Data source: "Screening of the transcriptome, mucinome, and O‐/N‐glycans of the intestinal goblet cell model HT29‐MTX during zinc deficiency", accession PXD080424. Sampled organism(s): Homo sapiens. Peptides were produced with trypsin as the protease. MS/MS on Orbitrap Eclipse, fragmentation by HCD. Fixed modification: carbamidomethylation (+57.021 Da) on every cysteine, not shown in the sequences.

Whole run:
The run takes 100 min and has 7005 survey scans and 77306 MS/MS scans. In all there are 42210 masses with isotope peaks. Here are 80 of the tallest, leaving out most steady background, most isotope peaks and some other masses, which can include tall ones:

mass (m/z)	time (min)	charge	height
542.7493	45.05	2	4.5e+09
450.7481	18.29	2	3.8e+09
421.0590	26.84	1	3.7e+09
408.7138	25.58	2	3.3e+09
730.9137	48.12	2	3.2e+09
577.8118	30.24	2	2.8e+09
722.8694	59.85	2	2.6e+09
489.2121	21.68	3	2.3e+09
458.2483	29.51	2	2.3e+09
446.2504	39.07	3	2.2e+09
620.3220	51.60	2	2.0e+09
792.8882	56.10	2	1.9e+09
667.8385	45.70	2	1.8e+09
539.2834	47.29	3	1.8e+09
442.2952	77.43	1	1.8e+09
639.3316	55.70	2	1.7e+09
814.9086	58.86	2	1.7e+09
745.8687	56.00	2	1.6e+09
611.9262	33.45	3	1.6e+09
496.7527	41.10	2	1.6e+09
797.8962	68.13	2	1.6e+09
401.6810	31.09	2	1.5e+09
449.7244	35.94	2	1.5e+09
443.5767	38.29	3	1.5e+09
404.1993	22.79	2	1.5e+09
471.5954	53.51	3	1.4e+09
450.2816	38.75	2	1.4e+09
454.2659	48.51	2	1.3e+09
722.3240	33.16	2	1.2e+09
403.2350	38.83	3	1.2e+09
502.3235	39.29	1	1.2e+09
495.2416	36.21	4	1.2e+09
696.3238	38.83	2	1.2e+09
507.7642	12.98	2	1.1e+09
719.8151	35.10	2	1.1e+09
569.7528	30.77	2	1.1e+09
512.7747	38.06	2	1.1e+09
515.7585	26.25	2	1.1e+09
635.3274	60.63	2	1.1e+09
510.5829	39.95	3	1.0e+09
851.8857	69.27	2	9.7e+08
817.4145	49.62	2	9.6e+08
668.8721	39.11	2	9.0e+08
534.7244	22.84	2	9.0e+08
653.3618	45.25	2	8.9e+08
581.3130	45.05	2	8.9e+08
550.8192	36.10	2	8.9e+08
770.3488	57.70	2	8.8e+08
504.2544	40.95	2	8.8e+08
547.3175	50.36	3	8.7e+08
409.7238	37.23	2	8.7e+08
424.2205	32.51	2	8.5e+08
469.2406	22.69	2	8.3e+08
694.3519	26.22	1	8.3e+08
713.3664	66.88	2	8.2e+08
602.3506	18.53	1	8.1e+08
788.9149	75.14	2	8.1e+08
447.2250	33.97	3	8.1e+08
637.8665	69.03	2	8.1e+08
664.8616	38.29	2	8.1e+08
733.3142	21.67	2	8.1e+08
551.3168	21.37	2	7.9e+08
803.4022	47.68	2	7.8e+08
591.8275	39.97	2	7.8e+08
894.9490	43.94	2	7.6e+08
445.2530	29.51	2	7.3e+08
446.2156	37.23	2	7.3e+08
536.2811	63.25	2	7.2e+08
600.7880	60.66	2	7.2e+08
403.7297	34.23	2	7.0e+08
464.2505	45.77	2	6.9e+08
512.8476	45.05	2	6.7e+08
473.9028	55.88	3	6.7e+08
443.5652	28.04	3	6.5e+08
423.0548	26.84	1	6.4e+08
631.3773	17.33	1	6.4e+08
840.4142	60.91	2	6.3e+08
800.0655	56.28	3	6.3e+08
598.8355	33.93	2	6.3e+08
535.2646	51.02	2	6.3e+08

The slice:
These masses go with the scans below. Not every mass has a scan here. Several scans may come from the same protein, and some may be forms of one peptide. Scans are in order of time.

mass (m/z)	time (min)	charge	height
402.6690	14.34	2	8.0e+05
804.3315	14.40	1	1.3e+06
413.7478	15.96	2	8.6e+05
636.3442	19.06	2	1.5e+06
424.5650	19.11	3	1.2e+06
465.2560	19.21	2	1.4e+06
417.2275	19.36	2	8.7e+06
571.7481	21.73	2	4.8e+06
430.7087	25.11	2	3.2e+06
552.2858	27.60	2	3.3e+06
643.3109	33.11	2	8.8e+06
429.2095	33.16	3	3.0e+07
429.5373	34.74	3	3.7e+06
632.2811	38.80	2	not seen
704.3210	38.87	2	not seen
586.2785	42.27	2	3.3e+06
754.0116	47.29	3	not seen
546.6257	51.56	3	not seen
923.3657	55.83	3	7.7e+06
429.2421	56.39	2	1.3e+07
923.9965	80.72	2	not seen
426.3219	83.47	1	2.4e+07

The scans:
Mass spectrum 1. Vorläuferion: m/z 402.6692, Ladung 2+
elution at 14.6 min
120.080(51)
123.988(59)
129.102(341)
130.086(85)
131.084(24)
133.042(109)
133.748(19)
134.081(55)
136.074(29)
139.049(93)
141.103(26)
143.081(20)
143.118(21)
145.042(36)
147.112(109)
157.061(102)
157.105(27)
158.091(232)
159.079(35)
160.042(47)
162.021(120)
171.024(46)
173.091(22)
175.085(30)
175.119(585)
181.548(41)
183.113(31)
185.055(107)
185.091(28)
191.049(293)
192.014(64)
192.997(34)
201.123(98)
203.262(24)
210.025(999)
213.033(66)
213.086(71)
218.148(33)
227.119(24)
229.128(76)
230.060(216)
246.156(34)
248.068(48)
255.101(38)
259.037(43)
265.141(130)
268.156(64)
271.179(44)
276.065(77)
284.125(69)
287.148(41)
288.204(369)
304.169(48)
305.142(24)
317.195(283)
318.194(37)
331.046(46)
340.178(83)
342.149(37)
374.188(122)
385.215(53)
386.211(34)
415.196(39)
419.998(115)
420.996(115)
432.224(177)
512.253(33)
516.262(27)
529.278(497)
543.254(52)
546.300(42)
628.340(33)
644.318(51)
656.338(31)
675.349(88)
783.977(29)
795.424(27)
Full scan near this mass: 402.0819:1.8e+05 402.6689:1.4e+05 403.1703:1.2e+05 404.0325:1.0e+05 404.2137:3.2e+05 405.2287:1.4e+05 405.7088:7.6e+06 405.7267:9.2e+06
Best hit: CDPDAAR
Estimated confidence: 99%
Not ruled out: none
Fragment annotation:
a1: 133.042
y1-NH3: 158.091
y1: 175.119
y2-NH3: 229.128
y2: 246.156
a2: 248.068
y5++: 265.141
b2: 276.065
internal-PDA: 284.125
y3: 317.195
y4-NH3: 415.196
y4: 432.224
y5-NH3: 512.253
y5: 529.278

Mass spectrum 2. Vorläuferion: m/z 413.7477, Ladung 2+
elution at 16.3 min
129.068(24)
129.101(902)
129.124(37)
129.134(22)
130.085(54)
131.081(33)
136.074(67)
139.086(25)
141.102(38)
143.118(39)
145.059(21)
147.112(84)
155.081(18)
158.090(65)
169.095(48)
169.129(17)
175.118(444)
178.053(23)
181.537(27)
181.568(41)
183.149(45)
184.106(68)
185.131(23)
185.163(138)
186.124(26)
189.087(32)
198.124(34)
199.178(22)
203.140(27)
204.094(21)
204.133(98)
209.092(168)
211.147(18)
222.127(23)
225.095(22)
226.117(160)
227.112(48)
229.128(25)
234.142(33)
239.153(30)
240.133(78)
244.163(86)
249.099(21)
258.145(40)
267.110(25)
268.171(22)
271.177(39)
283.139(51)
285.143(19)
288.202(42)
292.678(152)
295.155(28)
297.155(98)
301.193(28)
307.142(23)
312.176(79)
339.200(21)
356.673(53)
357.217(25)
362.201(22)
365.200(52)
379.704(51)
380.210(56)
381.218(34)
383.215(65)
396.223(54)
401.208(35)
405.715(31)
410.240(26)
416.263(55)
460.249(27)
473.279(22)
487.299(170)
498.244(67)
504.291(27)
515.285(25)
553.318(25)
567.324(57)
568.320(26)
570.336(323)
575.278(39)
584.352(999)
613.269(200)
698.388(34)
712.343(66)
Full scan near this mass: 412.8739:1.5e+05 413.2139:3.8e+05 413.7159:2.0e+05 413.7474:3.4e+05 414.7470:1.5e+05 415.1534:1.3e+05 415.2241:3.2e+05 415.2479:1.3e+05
Best hit: KQPGQLR
Estimated confidence: 99%
Not ruled out: none
Fragment annotation:
y1-NH3: 158.090
y1: 175.118
b2-H2O: 239.153
b2-NH3: 240.133
y2-NH3: 271.177
y2: 288.202
y3: 416.263
y4: 473.279
y5-NH3: 553.318
y5: 570.336
y6: 698.388

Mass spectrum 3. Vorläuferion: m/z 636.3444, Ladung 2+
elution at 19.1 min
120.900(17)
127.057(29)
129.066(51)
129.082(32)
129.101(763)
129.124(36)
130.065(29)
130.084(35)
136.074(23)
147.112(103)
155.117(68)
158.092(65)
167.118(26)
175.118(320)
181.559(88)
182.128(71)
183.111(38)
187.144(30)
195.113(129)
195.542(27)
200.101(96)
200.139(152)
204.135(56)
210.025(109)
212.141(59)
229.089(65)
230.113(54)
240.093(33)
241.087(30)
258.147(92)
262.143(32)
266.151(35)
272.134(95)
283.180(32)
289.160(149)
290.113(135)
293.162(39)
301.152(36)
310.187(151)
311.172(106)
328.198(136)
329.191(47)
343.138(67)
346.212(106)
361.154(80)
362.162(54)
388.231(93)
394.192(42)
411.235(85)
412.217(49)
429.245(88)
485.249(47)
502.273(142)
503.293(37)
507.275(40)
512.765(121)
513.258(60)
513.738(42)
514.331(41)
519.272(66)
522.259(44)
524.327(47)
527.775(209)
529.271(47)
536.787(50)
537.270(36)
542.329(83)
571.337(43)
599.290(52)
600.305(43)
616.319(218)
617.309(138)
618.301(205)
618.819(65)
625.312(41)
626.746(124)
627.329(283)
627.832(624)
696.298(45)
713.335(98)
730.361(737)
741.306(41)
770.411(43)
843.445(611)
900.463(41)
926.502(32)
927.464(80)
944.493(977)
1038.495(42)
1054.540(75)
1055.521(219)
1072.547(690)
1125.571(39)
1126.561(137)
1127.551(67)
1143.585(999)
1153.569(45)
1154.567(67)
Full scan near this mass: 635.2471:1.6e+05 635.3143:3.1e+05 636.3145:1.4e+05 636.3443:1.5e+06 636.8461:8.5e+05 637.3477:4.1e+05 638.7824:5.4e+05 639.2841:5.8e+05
Best hit: KAQTLNNNVNR
Estimated confidence: 99%
Not ruled out: none
Fragment annotation:
y1-NH3: 158.092
y1: 175.118
b2-H2O: 182.128
b2-NH3: 183.111
internal-AQ: 200.101
b2: 200.139
internal-QT: 230.113
y2-NH3: 272.134
y2: 289.160
internal-AQT: 301.152
b3-H2O: 310.187
b3-NH3: 311.172
b3: 328.198
internal-NNN: 343.138
y3: 388.231
b4-H2O: 411.235
b4-NH3: 412.217
b4: 429.245
y4-NH3: 485.249
y4: 502.273
a5: 514.331
b5-H2O: 524.327
y9-H2O++: 527.775
y9++: 536.787
b5: 542.329
y5-NH3: 599.290
y5: 616.319
prec-H2O++: 627.329
prec-NH3++: 627.832
y6-NH3: 713.335
y6: 730.361
b7: 770.411
y7: 843.445
y8-NH3: 927.464
y8: 944.493
y9-H2O: 1054.540
y9-NH3: 1055.521
y9: 1072.547
y10-H2O: 1125.571
y10-NH3: 1126.561
y10: 1143.585

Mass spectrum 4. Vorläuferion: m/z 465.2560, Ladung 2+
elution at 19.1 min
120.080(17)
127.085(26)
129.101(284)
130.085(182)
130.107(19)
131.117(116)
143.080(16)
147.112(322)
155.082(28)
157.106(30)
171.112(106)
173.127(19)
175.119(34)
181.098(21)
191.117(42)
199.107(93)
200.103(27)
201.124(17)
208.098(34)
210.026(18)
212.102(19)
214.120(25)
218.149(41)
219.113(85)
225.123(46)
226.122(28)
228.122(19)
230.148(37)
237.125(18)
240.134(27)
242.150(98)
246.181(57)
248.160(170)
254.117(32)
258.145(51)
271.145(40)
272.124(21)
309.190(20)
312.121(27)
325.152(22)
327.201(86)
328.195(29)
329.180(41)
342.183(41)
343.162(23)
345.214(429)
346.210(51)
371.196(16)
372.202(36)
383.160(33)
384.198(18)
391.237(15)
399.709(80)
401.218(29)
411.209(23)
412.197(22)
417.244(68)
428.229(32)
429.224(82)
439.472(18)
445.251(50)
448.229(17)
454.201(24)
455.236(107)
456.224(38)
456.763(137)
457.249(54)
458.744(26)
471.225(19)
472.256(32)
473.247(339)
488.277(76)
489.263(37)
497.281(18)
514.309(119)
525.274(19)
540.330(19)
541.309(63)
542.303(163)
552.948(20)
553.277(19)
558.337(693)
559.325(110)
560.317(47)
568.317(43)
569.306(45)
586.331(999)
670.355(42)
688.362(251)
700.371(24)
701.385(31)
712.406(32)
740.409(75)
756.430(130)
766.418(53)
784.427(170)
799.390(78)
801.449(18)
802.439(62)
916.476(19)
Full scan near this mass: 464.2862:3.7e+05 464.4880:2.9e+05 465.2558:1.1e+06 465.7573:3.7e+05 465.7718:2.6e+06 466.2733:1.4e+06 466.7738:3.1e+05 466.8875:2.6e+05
Best hit: LQEAAAQAK
Estimated confidence: 99%
Not ruled out: none
Fragment annotation:
y1-H2O: 129.101
y1-NH3: 130.085
y1-H2O M+1: 130.107
y1: 147.112
y2-NH3: 201.124
internal-AAA: 214.120
y2: 218.149
b2-NH3: 225.123
b2: 242.150
internal-EAA: 272.124
y3-H2O: 328.195
y3-NH3: 329.180
internal-EAAA: 343.162
y3: 346.210
b3: 371.196
y8-H2O++: 399.709
y4: 417.244
y5: 488.277
y6-NH3: 542.303
y6: 559.325
y7-H2O: 670.355
y7: 688.362
y8-NH3: 799.390

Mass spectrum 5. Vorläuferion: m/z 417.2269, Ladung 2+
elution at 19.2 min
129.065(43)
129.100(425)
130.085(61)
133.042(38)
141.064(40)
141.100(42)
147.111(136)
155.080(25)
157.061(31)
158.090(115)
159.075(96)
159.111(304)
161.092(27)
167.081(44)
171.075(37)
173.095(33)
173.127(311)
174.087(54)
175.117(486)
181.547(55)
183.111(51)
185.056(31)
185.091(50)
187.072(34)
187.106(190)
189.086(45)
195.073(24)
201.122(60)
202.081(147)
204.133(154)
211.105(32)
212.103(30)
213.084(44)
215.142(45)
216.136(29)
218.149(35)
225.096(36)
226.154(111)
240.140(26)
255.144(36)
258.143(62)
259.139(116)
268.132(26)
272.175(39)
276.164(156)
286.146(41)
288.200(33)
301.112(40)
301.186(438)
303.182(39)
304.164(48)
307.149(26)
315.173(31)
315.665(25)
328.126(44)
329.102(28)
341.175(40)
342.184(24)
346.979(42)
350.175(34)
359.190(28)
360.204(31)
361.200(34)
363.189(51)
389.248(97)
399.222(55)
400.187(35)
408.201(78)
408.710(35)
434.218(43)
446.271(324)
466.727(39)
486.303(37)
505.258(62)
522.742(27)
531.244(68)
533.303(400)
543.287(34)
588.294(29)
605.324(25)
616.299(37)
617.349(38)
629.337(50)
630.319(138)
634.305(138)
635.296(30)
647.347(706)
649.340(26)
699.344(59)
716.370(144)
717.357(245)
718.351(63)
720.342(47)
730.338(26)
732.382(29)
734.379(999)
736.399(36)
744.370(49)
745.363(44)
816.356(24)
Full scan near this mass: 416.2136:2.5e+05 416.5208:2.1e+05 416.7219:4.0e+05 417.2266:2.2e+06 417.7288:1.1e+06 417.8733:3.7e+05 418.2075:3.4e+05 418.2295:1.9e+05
Best hit: VSNSGITR
Estimated confidence: 99%
Not ruled out: none
Fragment annotation:
y1-NH3: 158.090
a2: 159.111
internal-SN-CO: 174.087
y1: 175.117
b2: 187.106
internal-SN: 202.081
internal-SGI: 258.143
y2-NH3: 259.139
y2: 276.164
y6-H2O++: 315.173
y6-NH3++: 315.665
internal-SGIT: 359.190
y3: 389.248
prec-NH3++: 408.710
y4: 446.271
y5: 533.303
y6-H2O: 629.337
y6-NH3: 630.319
y6: 647.347
y7-H2O: 716.370
y7-NH3: 717.357
y7: 734.379

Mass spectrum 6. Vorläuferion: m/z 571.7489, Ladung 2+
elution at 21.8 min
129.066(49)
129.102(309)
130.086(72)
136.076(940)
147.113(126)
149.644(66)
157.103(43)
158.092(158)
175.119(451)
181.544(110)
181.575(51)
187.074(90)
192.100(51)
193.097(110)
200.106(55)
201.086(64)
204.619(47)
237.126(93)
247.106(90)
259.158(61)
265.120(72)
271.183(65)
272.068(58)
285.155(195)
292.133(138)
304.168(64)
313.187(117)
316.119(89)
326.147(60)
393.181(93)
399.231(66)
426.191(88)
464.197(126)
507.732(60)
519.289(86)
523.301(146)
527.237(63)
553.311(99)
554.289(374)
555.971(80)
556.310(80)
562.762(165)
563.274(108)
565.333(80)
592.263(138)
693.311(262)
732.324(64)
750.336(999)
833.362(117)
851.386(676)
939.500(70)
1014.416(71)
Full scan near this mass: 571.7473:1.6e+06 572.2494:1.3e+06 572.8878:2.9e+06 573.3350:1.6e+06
Best hit: AGYTGTQCER
Estimated confidence: 99%
Not ruled out: none
Fragment annotation:
b2: 129.066
immonium Y: 136.076
y1-NH3: 158.092
y1: 175.119
b3: 292.133
y2: 304.168
b4: 393.181
y7++: 426.191
y3: 464.197
y8++: 507.732
y9-H2O++: 527.237
y4: 592.263
y5: 693.311
y6-H2O: 732.324
y6: 750.336
y7-H2O: 833.362
y7: 851.386
y8: 1014.416

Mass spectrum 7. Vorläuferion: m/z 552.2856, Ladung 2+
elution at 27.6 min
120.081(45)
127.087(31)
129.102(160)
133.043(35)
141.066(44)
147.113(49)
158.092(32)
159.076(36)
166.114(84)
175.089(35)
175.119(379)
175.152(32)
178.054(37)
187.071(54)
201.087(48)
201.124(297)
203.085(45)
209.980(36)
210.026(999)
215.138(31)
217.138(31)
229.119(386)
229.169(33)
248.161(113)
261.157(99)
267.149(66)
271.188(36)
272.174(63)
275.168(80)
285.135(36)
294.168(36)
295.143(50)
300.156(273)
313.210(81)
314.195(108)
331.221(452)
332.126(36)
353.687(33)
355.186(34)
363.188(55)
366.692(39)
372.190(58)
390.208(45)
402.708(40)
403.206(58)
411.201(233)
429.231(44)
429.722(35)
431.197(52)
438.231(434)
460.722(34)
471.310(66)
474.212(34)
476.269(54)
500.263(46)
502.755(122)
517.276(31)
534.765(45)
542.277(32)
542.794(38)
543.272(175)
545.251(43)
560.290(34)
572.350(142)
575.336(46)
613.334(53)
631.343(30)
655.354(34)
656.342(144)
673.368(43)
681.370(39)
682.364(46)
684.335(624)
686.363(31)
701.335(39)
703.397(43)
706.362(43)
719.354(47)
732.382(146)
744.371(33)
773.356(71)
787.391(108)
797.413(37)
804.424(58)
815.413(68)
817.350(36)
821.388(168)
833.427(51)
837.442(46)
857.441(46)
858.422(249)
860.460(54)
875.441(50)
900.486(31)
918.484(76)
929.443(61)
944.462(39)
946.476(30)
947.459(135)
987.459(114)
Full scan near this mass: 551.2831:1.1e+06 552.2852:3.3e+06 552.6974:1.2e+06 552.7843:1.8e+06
Best hit: VEAMLNDRR
Estimated confidence: 99%
Not ruled out: none
Fragment annotation:
y1-NH3: 158.092
internal-AM-CO: 175.089
y1: 175.119
internal-EA: 201.087
a2: 201.124
internal-AM: 203.085
b2: 229.119
b3: 300.156
y2-H2O: 313.210
y2-NH3: 314.195
y2: 331.221
internal-EAM: 332.126
y6++: 402.708
y7-H2O++: 429.231
y7-NH3++: 429.722
b4: 431.197
y7++: 438.231
y8++: 502.755
y4-H2O: 542.277
prec-H2O++: 543.272
y4: 560.290
y5-H2O: 655.354
y5-NH3: 656.342
y5: 673.368
b7: 773.356
y6-NH3: 787.391
y6: 804.424
y7-H2O: 857.441
y7-NH3: 858.422
y7: 875.441
b8: 929.443
y8-NH3: 987.459

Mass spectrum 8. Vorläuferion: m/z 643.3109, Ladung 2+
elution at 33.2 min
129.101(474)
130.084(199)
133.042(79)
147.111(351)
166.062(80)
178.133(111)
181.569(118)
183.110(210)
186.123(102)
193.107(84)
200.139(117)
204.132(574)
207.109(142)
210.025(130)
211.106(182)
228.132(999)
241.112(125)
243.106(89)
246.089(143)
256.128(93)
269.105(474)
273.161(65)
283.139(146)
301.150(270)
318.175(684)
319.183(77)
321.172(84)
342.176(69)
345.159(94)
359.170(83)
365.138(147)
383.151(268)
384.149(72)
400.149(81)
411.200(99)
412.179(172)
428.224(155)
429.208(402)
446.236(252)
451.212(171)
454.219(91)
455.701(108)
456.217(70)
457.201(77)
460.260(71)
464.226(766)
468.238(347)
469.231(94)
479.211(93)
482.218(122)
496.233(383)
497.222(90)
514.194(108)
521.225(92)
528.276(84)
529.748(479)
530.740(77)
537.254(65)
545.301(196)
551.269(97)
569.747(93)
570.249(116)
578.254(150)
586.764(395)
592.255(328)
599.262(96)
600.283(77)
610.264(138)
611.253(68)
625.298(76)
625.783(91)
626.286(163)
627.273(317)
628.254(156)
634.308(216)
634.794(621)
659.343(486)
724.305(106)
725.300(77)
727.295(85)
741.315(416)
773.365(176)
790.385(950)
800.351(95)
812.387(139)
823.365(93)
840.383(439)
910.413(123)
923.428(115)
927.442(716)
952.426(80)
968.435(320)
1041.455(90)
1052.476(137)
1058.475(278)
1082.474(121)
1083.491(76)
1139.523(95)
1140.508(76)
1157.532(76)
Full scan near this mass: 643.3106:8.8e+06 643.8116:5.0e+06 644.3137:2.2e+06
Best hit: LNMHMNVQNGK
Estimated confidence: 99%
Not ruled out: none
Fragment annotation:
y1-H2O: 129.101
y1-NH3: 130.084
y1: 147.111
y2-H2O: 186.123
a2: 200.139
y2: 204.132
b2-NH3: 211.106
b2: 228.132
internal-MH-CO: 241.112
internal-QN: 243.106
internal-NM: 246.089
internal-MH: 269.105
y3-NH3: 301.150
y3: 318.175
internal-NVQ: 342.176
internal-MNV: 345.159
b3: 359.170
b7-NH3++: 412.179
y4-H2O: 428.224
y4-NH3: 429.208
y4: 446.236
internal-NVQN: 456.217
y8++: 464.226
a4: 468.238
b4-NH3: 479.211
internal-HMNV: 482.218
b4: 496.233
y9-NH3++: 521.225
y5-NH3: 528.276
y9++: 529.748
y5: 545.301
b10++: 570.249
y10-NH3++: 578.254
y10++: 586.764
b5: 627.273
prec-H2O++: 634.308
prec-NH3++: 634.794
y6: 659.343
b6: 741.315
y7-NH3: 773.365
y7: 790.385
a7: 812.387
b7-NH3: 823.365
b7: 840.383
y8-NH3: 910.413
y8: 927.442
b8: 968.435
y9-NH3: 1041.455
y9: 1058.475
b9: 1082.474
b10: 1139.523

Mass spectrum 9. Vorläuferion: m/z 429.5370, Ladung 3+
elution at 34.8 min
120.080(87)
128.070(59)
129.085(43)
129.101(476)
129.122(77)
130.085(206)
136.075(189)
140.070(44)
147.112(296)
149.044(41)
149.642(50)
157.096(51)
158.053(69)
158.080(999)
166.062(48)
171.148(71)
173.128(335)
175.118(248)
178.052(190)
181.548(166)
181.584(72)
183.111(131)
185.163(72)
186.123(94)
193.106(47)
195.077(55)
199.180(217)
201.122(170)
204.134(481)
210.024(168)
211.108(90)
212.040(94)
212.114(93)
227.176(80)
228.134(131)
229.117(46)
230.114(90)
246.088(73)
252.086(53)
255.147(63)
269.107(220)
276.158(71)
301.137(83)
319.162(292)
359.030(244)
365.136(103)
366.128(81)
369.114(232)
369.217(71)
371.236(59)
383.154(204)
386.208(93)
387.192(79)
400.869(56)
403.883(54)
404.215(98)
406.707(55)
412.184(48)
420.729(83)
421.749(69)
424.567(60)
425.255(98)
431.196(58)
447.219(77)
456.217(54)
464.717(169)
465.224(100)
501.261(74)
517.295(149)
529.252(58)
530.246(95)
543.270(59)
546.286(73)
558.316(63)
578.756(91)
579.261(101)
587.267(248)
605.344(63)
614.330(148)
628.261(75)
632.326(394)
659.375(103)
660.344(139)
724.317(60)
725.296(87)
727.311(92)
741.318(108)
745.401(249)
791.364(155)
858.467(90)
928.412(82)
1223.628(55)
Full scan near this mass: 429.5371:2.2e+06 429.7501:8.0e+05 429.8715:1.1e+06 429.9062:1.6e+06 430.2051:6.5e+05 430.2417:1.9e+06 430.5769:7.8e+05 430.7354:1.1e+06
Compared with scan 8, this peptide measures about 0.98 Da heavier. The peaks in common include that scan's b2, b6, y1 and y2. Shifted by that mass, divided by the ion's charge: scan 8's y3 to 319.162, y4 to 447.219, y5 to 546.286, y7 to 791.364, y8++ to 464.717.
Best hit: LNMHMNVQN[Deamidated]GK
Estimated confidence: 99%
Not ruled out: none
Fragment annotation:
y1-H2O: 129.101
y1-NH3: 130.085
y1: 147.112
y2-H2O: 186.123
y2: 204.134
b2-NH3: 211.108
b2: 228.134
y3: 319.162
b7-NH3++: 412.184
y4: 447.219
y8++: 464.717
y5-NH3: 529.252
y9++: 530.246
y5: 546.286
y10-NH3++: 578.756
y10-NH3++ M+1: 579.261
y10++: 587.267
b6: 741.318
y7: 791.364

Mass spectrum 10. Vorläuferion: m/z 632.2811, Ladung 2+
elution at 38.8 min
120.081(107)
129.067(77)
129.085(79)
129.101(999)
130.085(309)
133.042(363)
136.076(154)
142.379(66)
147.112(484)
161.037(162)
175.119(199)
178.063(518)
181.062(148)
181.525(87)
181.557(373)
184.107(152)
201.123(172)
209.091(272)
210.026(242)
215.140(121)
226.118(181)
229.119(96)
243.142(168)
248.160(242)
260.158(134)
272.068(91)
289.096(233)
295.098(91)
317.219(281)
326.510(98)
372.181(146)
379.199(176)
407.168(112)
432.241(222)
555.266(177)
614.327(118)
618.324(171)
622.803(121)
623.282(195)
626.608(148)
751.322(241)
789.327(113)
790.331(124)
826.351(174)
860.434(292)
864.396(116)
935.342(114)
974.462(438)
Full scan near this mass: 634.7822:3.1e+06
Best hit: CQNGGQWDGLK with an M+1 precursor
Estimated confidence: 90%
Not ruled out: none
Fragment annotation:
y1-H2O: 129.101
y1-NH3: 130.085
a1: 133.042
y1: 147.112
b2-NH3: 272.068
b2: 289.096
y3: 317.219
y4: 432.241
y5: 618.324
prec-NH3++: 623.282
y8: 860.434
y9: 974.462

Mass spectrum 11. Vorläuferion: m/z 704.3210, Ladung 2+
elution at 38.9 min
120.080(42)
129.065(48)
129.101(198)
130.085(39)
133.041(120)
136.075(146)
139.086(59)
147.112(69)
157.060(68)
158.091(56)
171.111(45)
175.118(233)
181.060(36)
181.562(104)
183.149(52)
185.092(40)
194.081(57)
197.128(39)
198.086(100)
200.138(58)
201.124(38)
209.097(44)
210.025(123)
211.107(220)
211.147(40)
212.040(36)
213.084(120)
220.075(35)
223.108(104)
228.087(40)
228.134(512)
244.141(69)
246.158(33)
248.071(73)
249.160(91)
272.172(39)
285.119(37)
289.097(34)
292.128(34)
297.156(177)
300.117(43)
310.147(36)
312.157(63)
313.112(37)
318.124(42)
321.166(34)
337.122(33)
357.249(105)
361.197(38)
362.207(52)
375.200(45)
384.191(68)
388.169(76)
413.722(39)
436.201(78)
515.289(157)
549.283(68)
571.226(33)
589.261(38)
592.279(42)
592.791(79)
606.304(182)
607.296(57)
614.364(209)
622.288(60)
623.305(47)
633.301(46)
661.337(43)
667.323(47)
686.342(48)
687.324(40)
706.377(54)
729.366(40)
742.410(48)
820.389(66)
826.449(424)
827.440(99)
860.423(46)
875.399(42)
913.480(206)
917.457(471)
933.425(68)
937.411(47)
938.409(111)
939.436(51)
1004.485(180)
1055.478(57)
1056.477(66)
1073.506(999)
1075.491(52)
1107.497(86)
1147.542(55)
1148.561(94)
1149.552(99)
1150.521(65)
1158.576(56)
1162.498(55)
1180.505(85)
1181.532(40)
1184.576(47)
Best hit: QCVLETSGPTCR
Estimated confidence: 85%
Not ruled out: none
Fragment annotation:
y1-NH3: 158.091
y1: 175.118
b2: 289.097
y2-NH3: 318.124
b3: 388.169
y3: 436.201
b8: 875.399
b10-H2O: 1055.478
b10-NH3: 1056.477
b10: 1073.506

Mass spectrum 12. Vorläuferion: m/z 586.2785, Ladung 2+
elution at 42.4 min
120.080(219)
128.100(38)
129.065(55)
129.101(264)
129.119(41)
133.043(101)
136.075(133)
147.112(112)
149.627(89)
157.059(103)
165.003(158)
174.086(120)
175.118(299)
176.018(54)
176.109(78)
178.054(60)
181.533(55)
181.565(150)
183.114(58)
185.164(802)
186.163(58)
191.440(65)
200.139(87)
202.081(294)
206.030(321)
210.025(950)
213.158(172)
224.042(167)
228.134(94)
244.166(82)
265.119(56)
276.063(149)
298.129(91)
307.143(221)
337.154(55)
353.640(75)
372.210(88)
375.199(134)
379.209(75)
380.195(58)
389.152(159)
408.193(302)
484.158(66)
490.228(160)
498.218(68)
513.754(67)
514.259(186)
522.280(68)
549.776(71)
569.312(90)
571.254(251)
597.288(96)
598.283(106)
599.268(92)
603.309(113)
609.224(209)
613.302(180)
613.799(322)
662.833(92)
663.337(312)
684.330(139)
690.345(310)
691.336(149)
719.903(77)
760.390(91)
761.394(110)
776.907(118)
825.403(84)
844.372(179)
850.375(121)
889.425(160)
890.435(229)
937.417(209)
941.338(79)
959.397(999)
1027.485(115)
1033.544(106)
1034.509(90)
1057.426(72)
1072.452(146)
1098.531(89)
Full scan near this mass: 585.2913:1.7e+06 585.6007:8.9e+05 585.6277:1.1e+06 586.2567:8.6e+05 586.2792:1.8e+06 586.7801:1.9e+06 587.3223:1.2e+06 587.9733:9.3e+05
Best hit: VIDCLYTCK
Estimated confidence: 99%
Not ruled out: none
Fragment annotation:
y1-H2O: 129.101
immonium C(cam): 133.043
immonium Y: 136.075
y1: 147.112
a2: 185.164
b2: 213.158
y2: 307.143
internal-IDC: 389.152
y3: 408.193
y4: 571.254
y5: 684.330
y6: 844.372
y7: 959.397

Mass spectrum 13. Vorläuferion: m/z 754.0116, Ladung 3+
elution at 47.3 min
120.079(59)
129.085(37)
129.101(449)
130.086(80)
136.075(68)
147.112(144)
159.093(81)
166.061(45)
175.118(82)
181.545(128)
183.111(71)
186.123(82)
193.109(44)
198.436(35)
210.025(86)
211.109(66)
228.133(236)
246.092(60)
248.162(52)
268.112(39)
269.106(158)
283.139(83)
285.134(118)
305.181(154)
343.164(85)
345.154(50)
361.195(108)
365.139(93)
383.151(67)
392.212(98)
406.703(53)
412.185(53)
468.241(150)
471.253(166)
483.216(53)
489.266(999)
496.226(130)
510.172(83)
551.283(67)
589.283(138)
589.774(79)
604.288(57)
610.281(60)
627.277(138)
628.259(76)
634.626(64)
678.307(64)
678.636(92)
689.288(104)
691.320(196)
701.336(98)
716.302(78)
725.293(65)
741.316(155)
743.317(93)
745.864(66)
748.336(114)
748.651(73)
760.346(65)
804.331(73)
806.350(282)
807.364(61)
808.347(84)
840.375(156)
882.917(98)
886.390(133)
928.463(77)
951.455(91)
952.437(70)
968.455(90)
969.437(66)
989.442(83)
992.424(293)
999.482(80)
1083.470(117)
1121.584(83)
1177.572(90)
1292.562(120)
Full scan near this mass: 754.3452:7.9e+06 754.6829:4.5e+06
Compared with scan 9, this peptide measures about 973.42 Da heavier. Recurring here: that scan's b2, b6 and y1. Moved by the same mass: that scan's y2 to 1177.572 (y11 here), y3 to 1292.562 (y12 here).
Best hit: LNMHMNVQN[Deamidated]GKWDSDPSGTK
Estimated confidence: 98%
Not ruled out: none
Fragment annotation:
y1-H2O: 129.101
y1-NH3: 130.086
y1: 147.112
immonium W: 159.093
internal-GK: 186.123
b2-NH3: 211.109
b2: 228.133
internal-NM: 246.092
y2: 248.162
internal-MH: 269.106
y3: 305.181
internal-NMH: 383.151
y4: 392.212
b7-NH3++: 412.185
a4: 468.241
y5-H2O: 471.253
y5: 489.266
b4: 496.226
y11++: 589.283
y6: 604.288
b5: 627.277
y7: 691.320
b6: 741.316
prec-NH3+++: 748.336
y14++: 760.346
y8: 806.350
b7: 840.375
b15++: 886.390
b8: 968.455
y9: 992.424
b9: 1083.470
y11: 1177.572
y12: 1292.562

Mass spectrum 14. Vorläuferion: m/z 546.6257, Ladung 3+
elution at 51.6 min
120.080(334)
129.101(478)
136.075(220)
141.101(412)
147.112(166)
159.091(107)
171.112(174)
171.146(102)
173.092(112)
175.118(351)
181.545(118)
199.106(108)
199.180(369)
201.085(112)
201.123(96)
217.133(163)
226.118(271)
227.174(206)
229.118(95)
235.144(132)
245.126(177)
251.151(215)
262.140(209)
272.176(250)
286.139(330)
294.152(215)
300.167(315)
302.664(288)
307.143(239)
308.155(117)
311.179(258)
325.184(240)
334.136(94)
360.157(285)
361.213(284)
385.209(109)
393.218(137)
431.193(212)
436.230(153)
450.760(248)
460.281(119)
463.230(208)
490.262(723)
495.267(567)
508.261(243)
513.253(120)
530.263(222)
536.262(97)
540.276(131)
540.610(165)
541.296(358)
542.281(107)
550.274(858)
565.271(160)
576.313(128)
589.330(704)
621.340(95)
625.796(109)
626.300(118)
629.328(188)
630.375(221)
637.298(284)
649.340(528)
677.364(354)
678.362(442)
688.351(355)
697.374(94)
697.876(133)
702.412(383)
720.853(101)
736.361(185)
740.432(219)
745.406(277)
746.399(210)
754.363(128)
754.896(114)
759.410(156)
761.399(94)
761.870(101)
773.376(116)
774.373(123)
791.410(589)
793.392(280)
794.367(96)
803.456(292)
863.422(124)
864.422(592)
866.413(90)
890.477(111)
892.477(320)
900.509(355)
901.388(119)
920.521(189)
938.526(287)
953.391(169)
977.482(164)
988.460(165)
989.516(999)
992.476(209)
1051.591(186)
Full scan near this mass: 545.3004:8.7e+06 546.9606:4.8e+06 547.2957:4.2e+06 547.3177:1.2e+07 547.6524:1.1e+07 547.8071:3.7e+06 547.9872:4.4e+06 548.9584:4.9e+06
Best hit: IHGQNVPFDAVVVDK
Estimated confidence: 99%
Not ruled out: none
Fragment annotation:
immonium F: 120.080
y1-H2O: 129.101
y1: 147.112
b2: 251.151
y2: 262.140
internal-DAV: 286.139
internal-PFD: 360.157
y3: 361.213
internal-DAVV: 385.209
internal-PFDA: 431.193
b4: 436.230
y4: 460.281
y9++: 495.267
internal-PFDAV: 530.263
b10++: 540.276
b5: 550.274
internal-PFDAVV: 629.328
y6: 630.375
b6: 649.340
y7: 745.406
b7: 746.399
y8: 892.477
y9: 989.516
Looks chimeric with: KVPQVSTPTLVEVSR (3+, m/z 547.32): y1 175.118, y4 490.262, y5 589.330, y6 702.412, b7 740.432, y8 900.509, b9 938.526

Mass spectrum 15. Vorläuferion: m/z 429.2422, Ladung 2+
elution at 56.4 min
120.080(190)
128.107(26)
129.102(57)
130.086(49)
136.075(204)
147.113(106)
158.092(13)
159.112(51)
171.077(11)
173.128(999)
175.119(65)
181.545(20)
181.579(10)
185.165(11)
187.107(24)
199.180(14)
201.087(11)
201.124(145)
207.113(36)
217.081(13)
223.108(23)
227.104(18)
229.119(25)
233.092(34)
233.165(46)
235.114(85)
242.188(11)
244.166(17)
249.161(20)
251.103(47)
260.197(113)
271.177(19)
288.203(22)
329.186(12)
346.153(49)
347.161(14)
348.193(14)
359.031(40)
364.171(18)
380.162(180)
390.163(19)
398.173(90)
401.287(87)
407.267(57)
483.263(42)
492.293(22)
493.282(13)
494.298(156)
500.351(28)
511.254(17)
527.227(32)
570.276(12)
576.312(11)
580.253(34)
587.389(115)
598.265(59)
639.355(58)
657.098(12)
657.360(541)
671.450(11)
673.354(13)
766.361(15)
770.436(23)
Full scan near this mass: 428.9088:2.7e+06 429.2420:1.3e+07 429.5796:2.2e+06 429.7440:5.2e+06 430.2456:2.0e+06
Best hit: SLYSFIK
Estimated confidence: 99%
Not ruled out: none
Fragment annotation:
immonium F: 120.080
y1-H2O: 129.102
y1-NH3: 130.086
immonium Y: 136.075
y1: 147.113
a2: 173.128
b2: 201.124
internal-YS-CO: 223.108
internal-YS-H2O: 233.092
y2-H2O: 242.188
internal-YS: 251.103
y2: 260.197
y5++: 329.186
internal-SFI: 348.193
internal-YSF-H2O: 380.162
internal-YSF: 398.173
y3: 407.267
y4: 494.298
internal-LYSF: 511.254
y5-H2O: 639.355
y5: 657.360
y6: 770.436
Looks chimeric with: HPEYAVSVLLR (3+, m/z 428.58): y1 175.119, y2 288.203, y3 401.287, b4 527.227, y5 587.389, b5 598.265

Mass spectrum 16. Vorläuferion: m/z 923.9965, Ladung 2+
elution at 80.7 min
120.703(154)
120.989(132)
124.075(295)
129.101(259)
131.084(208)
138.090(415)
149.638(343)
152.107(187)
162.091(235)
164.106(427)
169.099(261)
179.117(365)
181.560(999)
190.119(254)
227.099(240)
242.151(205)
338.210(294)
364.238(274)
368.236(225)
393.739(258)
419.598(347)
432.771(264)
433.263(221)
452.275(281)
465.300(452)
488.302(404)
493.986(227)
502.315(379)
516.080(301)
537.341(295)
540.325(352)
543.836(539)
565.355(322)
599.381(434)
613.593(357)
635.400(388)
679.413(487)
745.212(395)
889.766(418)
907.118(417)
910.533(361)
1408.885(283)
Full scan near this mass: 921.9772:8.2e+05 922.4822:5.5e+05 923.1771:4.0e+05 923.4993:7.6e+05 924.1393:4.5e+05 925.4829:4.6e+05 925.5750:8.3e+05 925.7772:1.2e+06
Best hit: APNYKTLFYNIFSLR
Estimated confidence: 30%
Not ruled out: none
Fragment annotation:
b2: 169.099
y5: 635.400

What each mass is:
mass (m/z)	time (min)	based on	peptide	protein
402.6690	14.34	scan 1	CDPDAAR	PPA1
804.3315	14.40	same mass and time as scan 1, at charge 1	CDPDAAR	PPA1
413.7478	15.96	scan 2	KQPGQLR	LZIC
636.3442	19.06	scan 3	KAQTLNNNVNR	LAMA3
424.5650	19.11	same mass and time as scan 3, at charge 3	KAQTLNNNVNR	LAMA3
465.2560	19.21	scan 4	LQEAAAQAK	LAMA3
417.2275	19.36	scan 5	VSNSGITR	CCT4
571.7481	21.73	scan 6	AGYTGTQCER	LAMA3
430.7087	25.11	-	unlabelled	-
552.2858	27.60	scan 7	VEAMLNDRR	APP (or a close relative)
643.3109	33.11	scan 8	LNMHMNVQNGK	APP
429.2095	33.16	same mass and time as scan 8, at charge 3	LNMHMNVQNGK	APP
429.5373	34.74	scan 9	LNMHMNVQN[Deamidated]GK	APP
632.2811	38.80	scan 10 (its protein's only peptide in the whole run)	CQNGGQWDGLK with an M+1 precursor	MUC3A (or a close relative) (rests on one peptide)
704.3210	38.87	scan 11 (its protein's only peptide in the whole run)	QCVLETSGPTCR	MUC3A (rests on one peptide)
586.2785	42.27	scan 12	VIDCLYTCK	CLSTN1
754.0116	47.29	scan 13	LNMHMNVQN[Deamidated]GKWDSDPSGTK	APP
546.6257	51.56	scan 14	IHGQNVPFDAVVVDK	CLSTN1
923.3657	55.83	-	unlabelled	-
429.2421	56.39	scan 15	SLYSFIK	ANXA4
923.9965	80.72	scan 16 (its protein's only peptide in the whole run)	APNYKTLFYNIFSLR (only a guess)	MTRES1, if the peptide is right (rests on one peptide)
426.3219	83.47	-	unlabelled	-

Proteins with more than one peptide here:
- Scans 3, 4 and 6: 3 peptides of Laminin subunit alpha-3 (LAMA3, Q16787). These scans cover residues 1759-1768, 1915-1925 and 2042-2050 of its 3333 residues.
- Scans 7, 8, 9 and 13: 3 peptides of Amyloid-beta precursor protein (APP, P05067). These scans cover residues 41-60 and 461-469 of its 770 residues. 1 of the peptides could also come from a close relative.
- Scans 10 and 11: 2 peptides of Mucin-3A (MUC3A, Q02505). These scans cover residues 2986-2996 and 3193-3204 of its 3323 residues. 1 of the peptides could also come from a close relative.
- Scans 12 and 14: 2 peptides of Calsyntenin-1 (CLSTN1, O94985). These scans cover residues 89-103 and 554-562 of its 981 residues.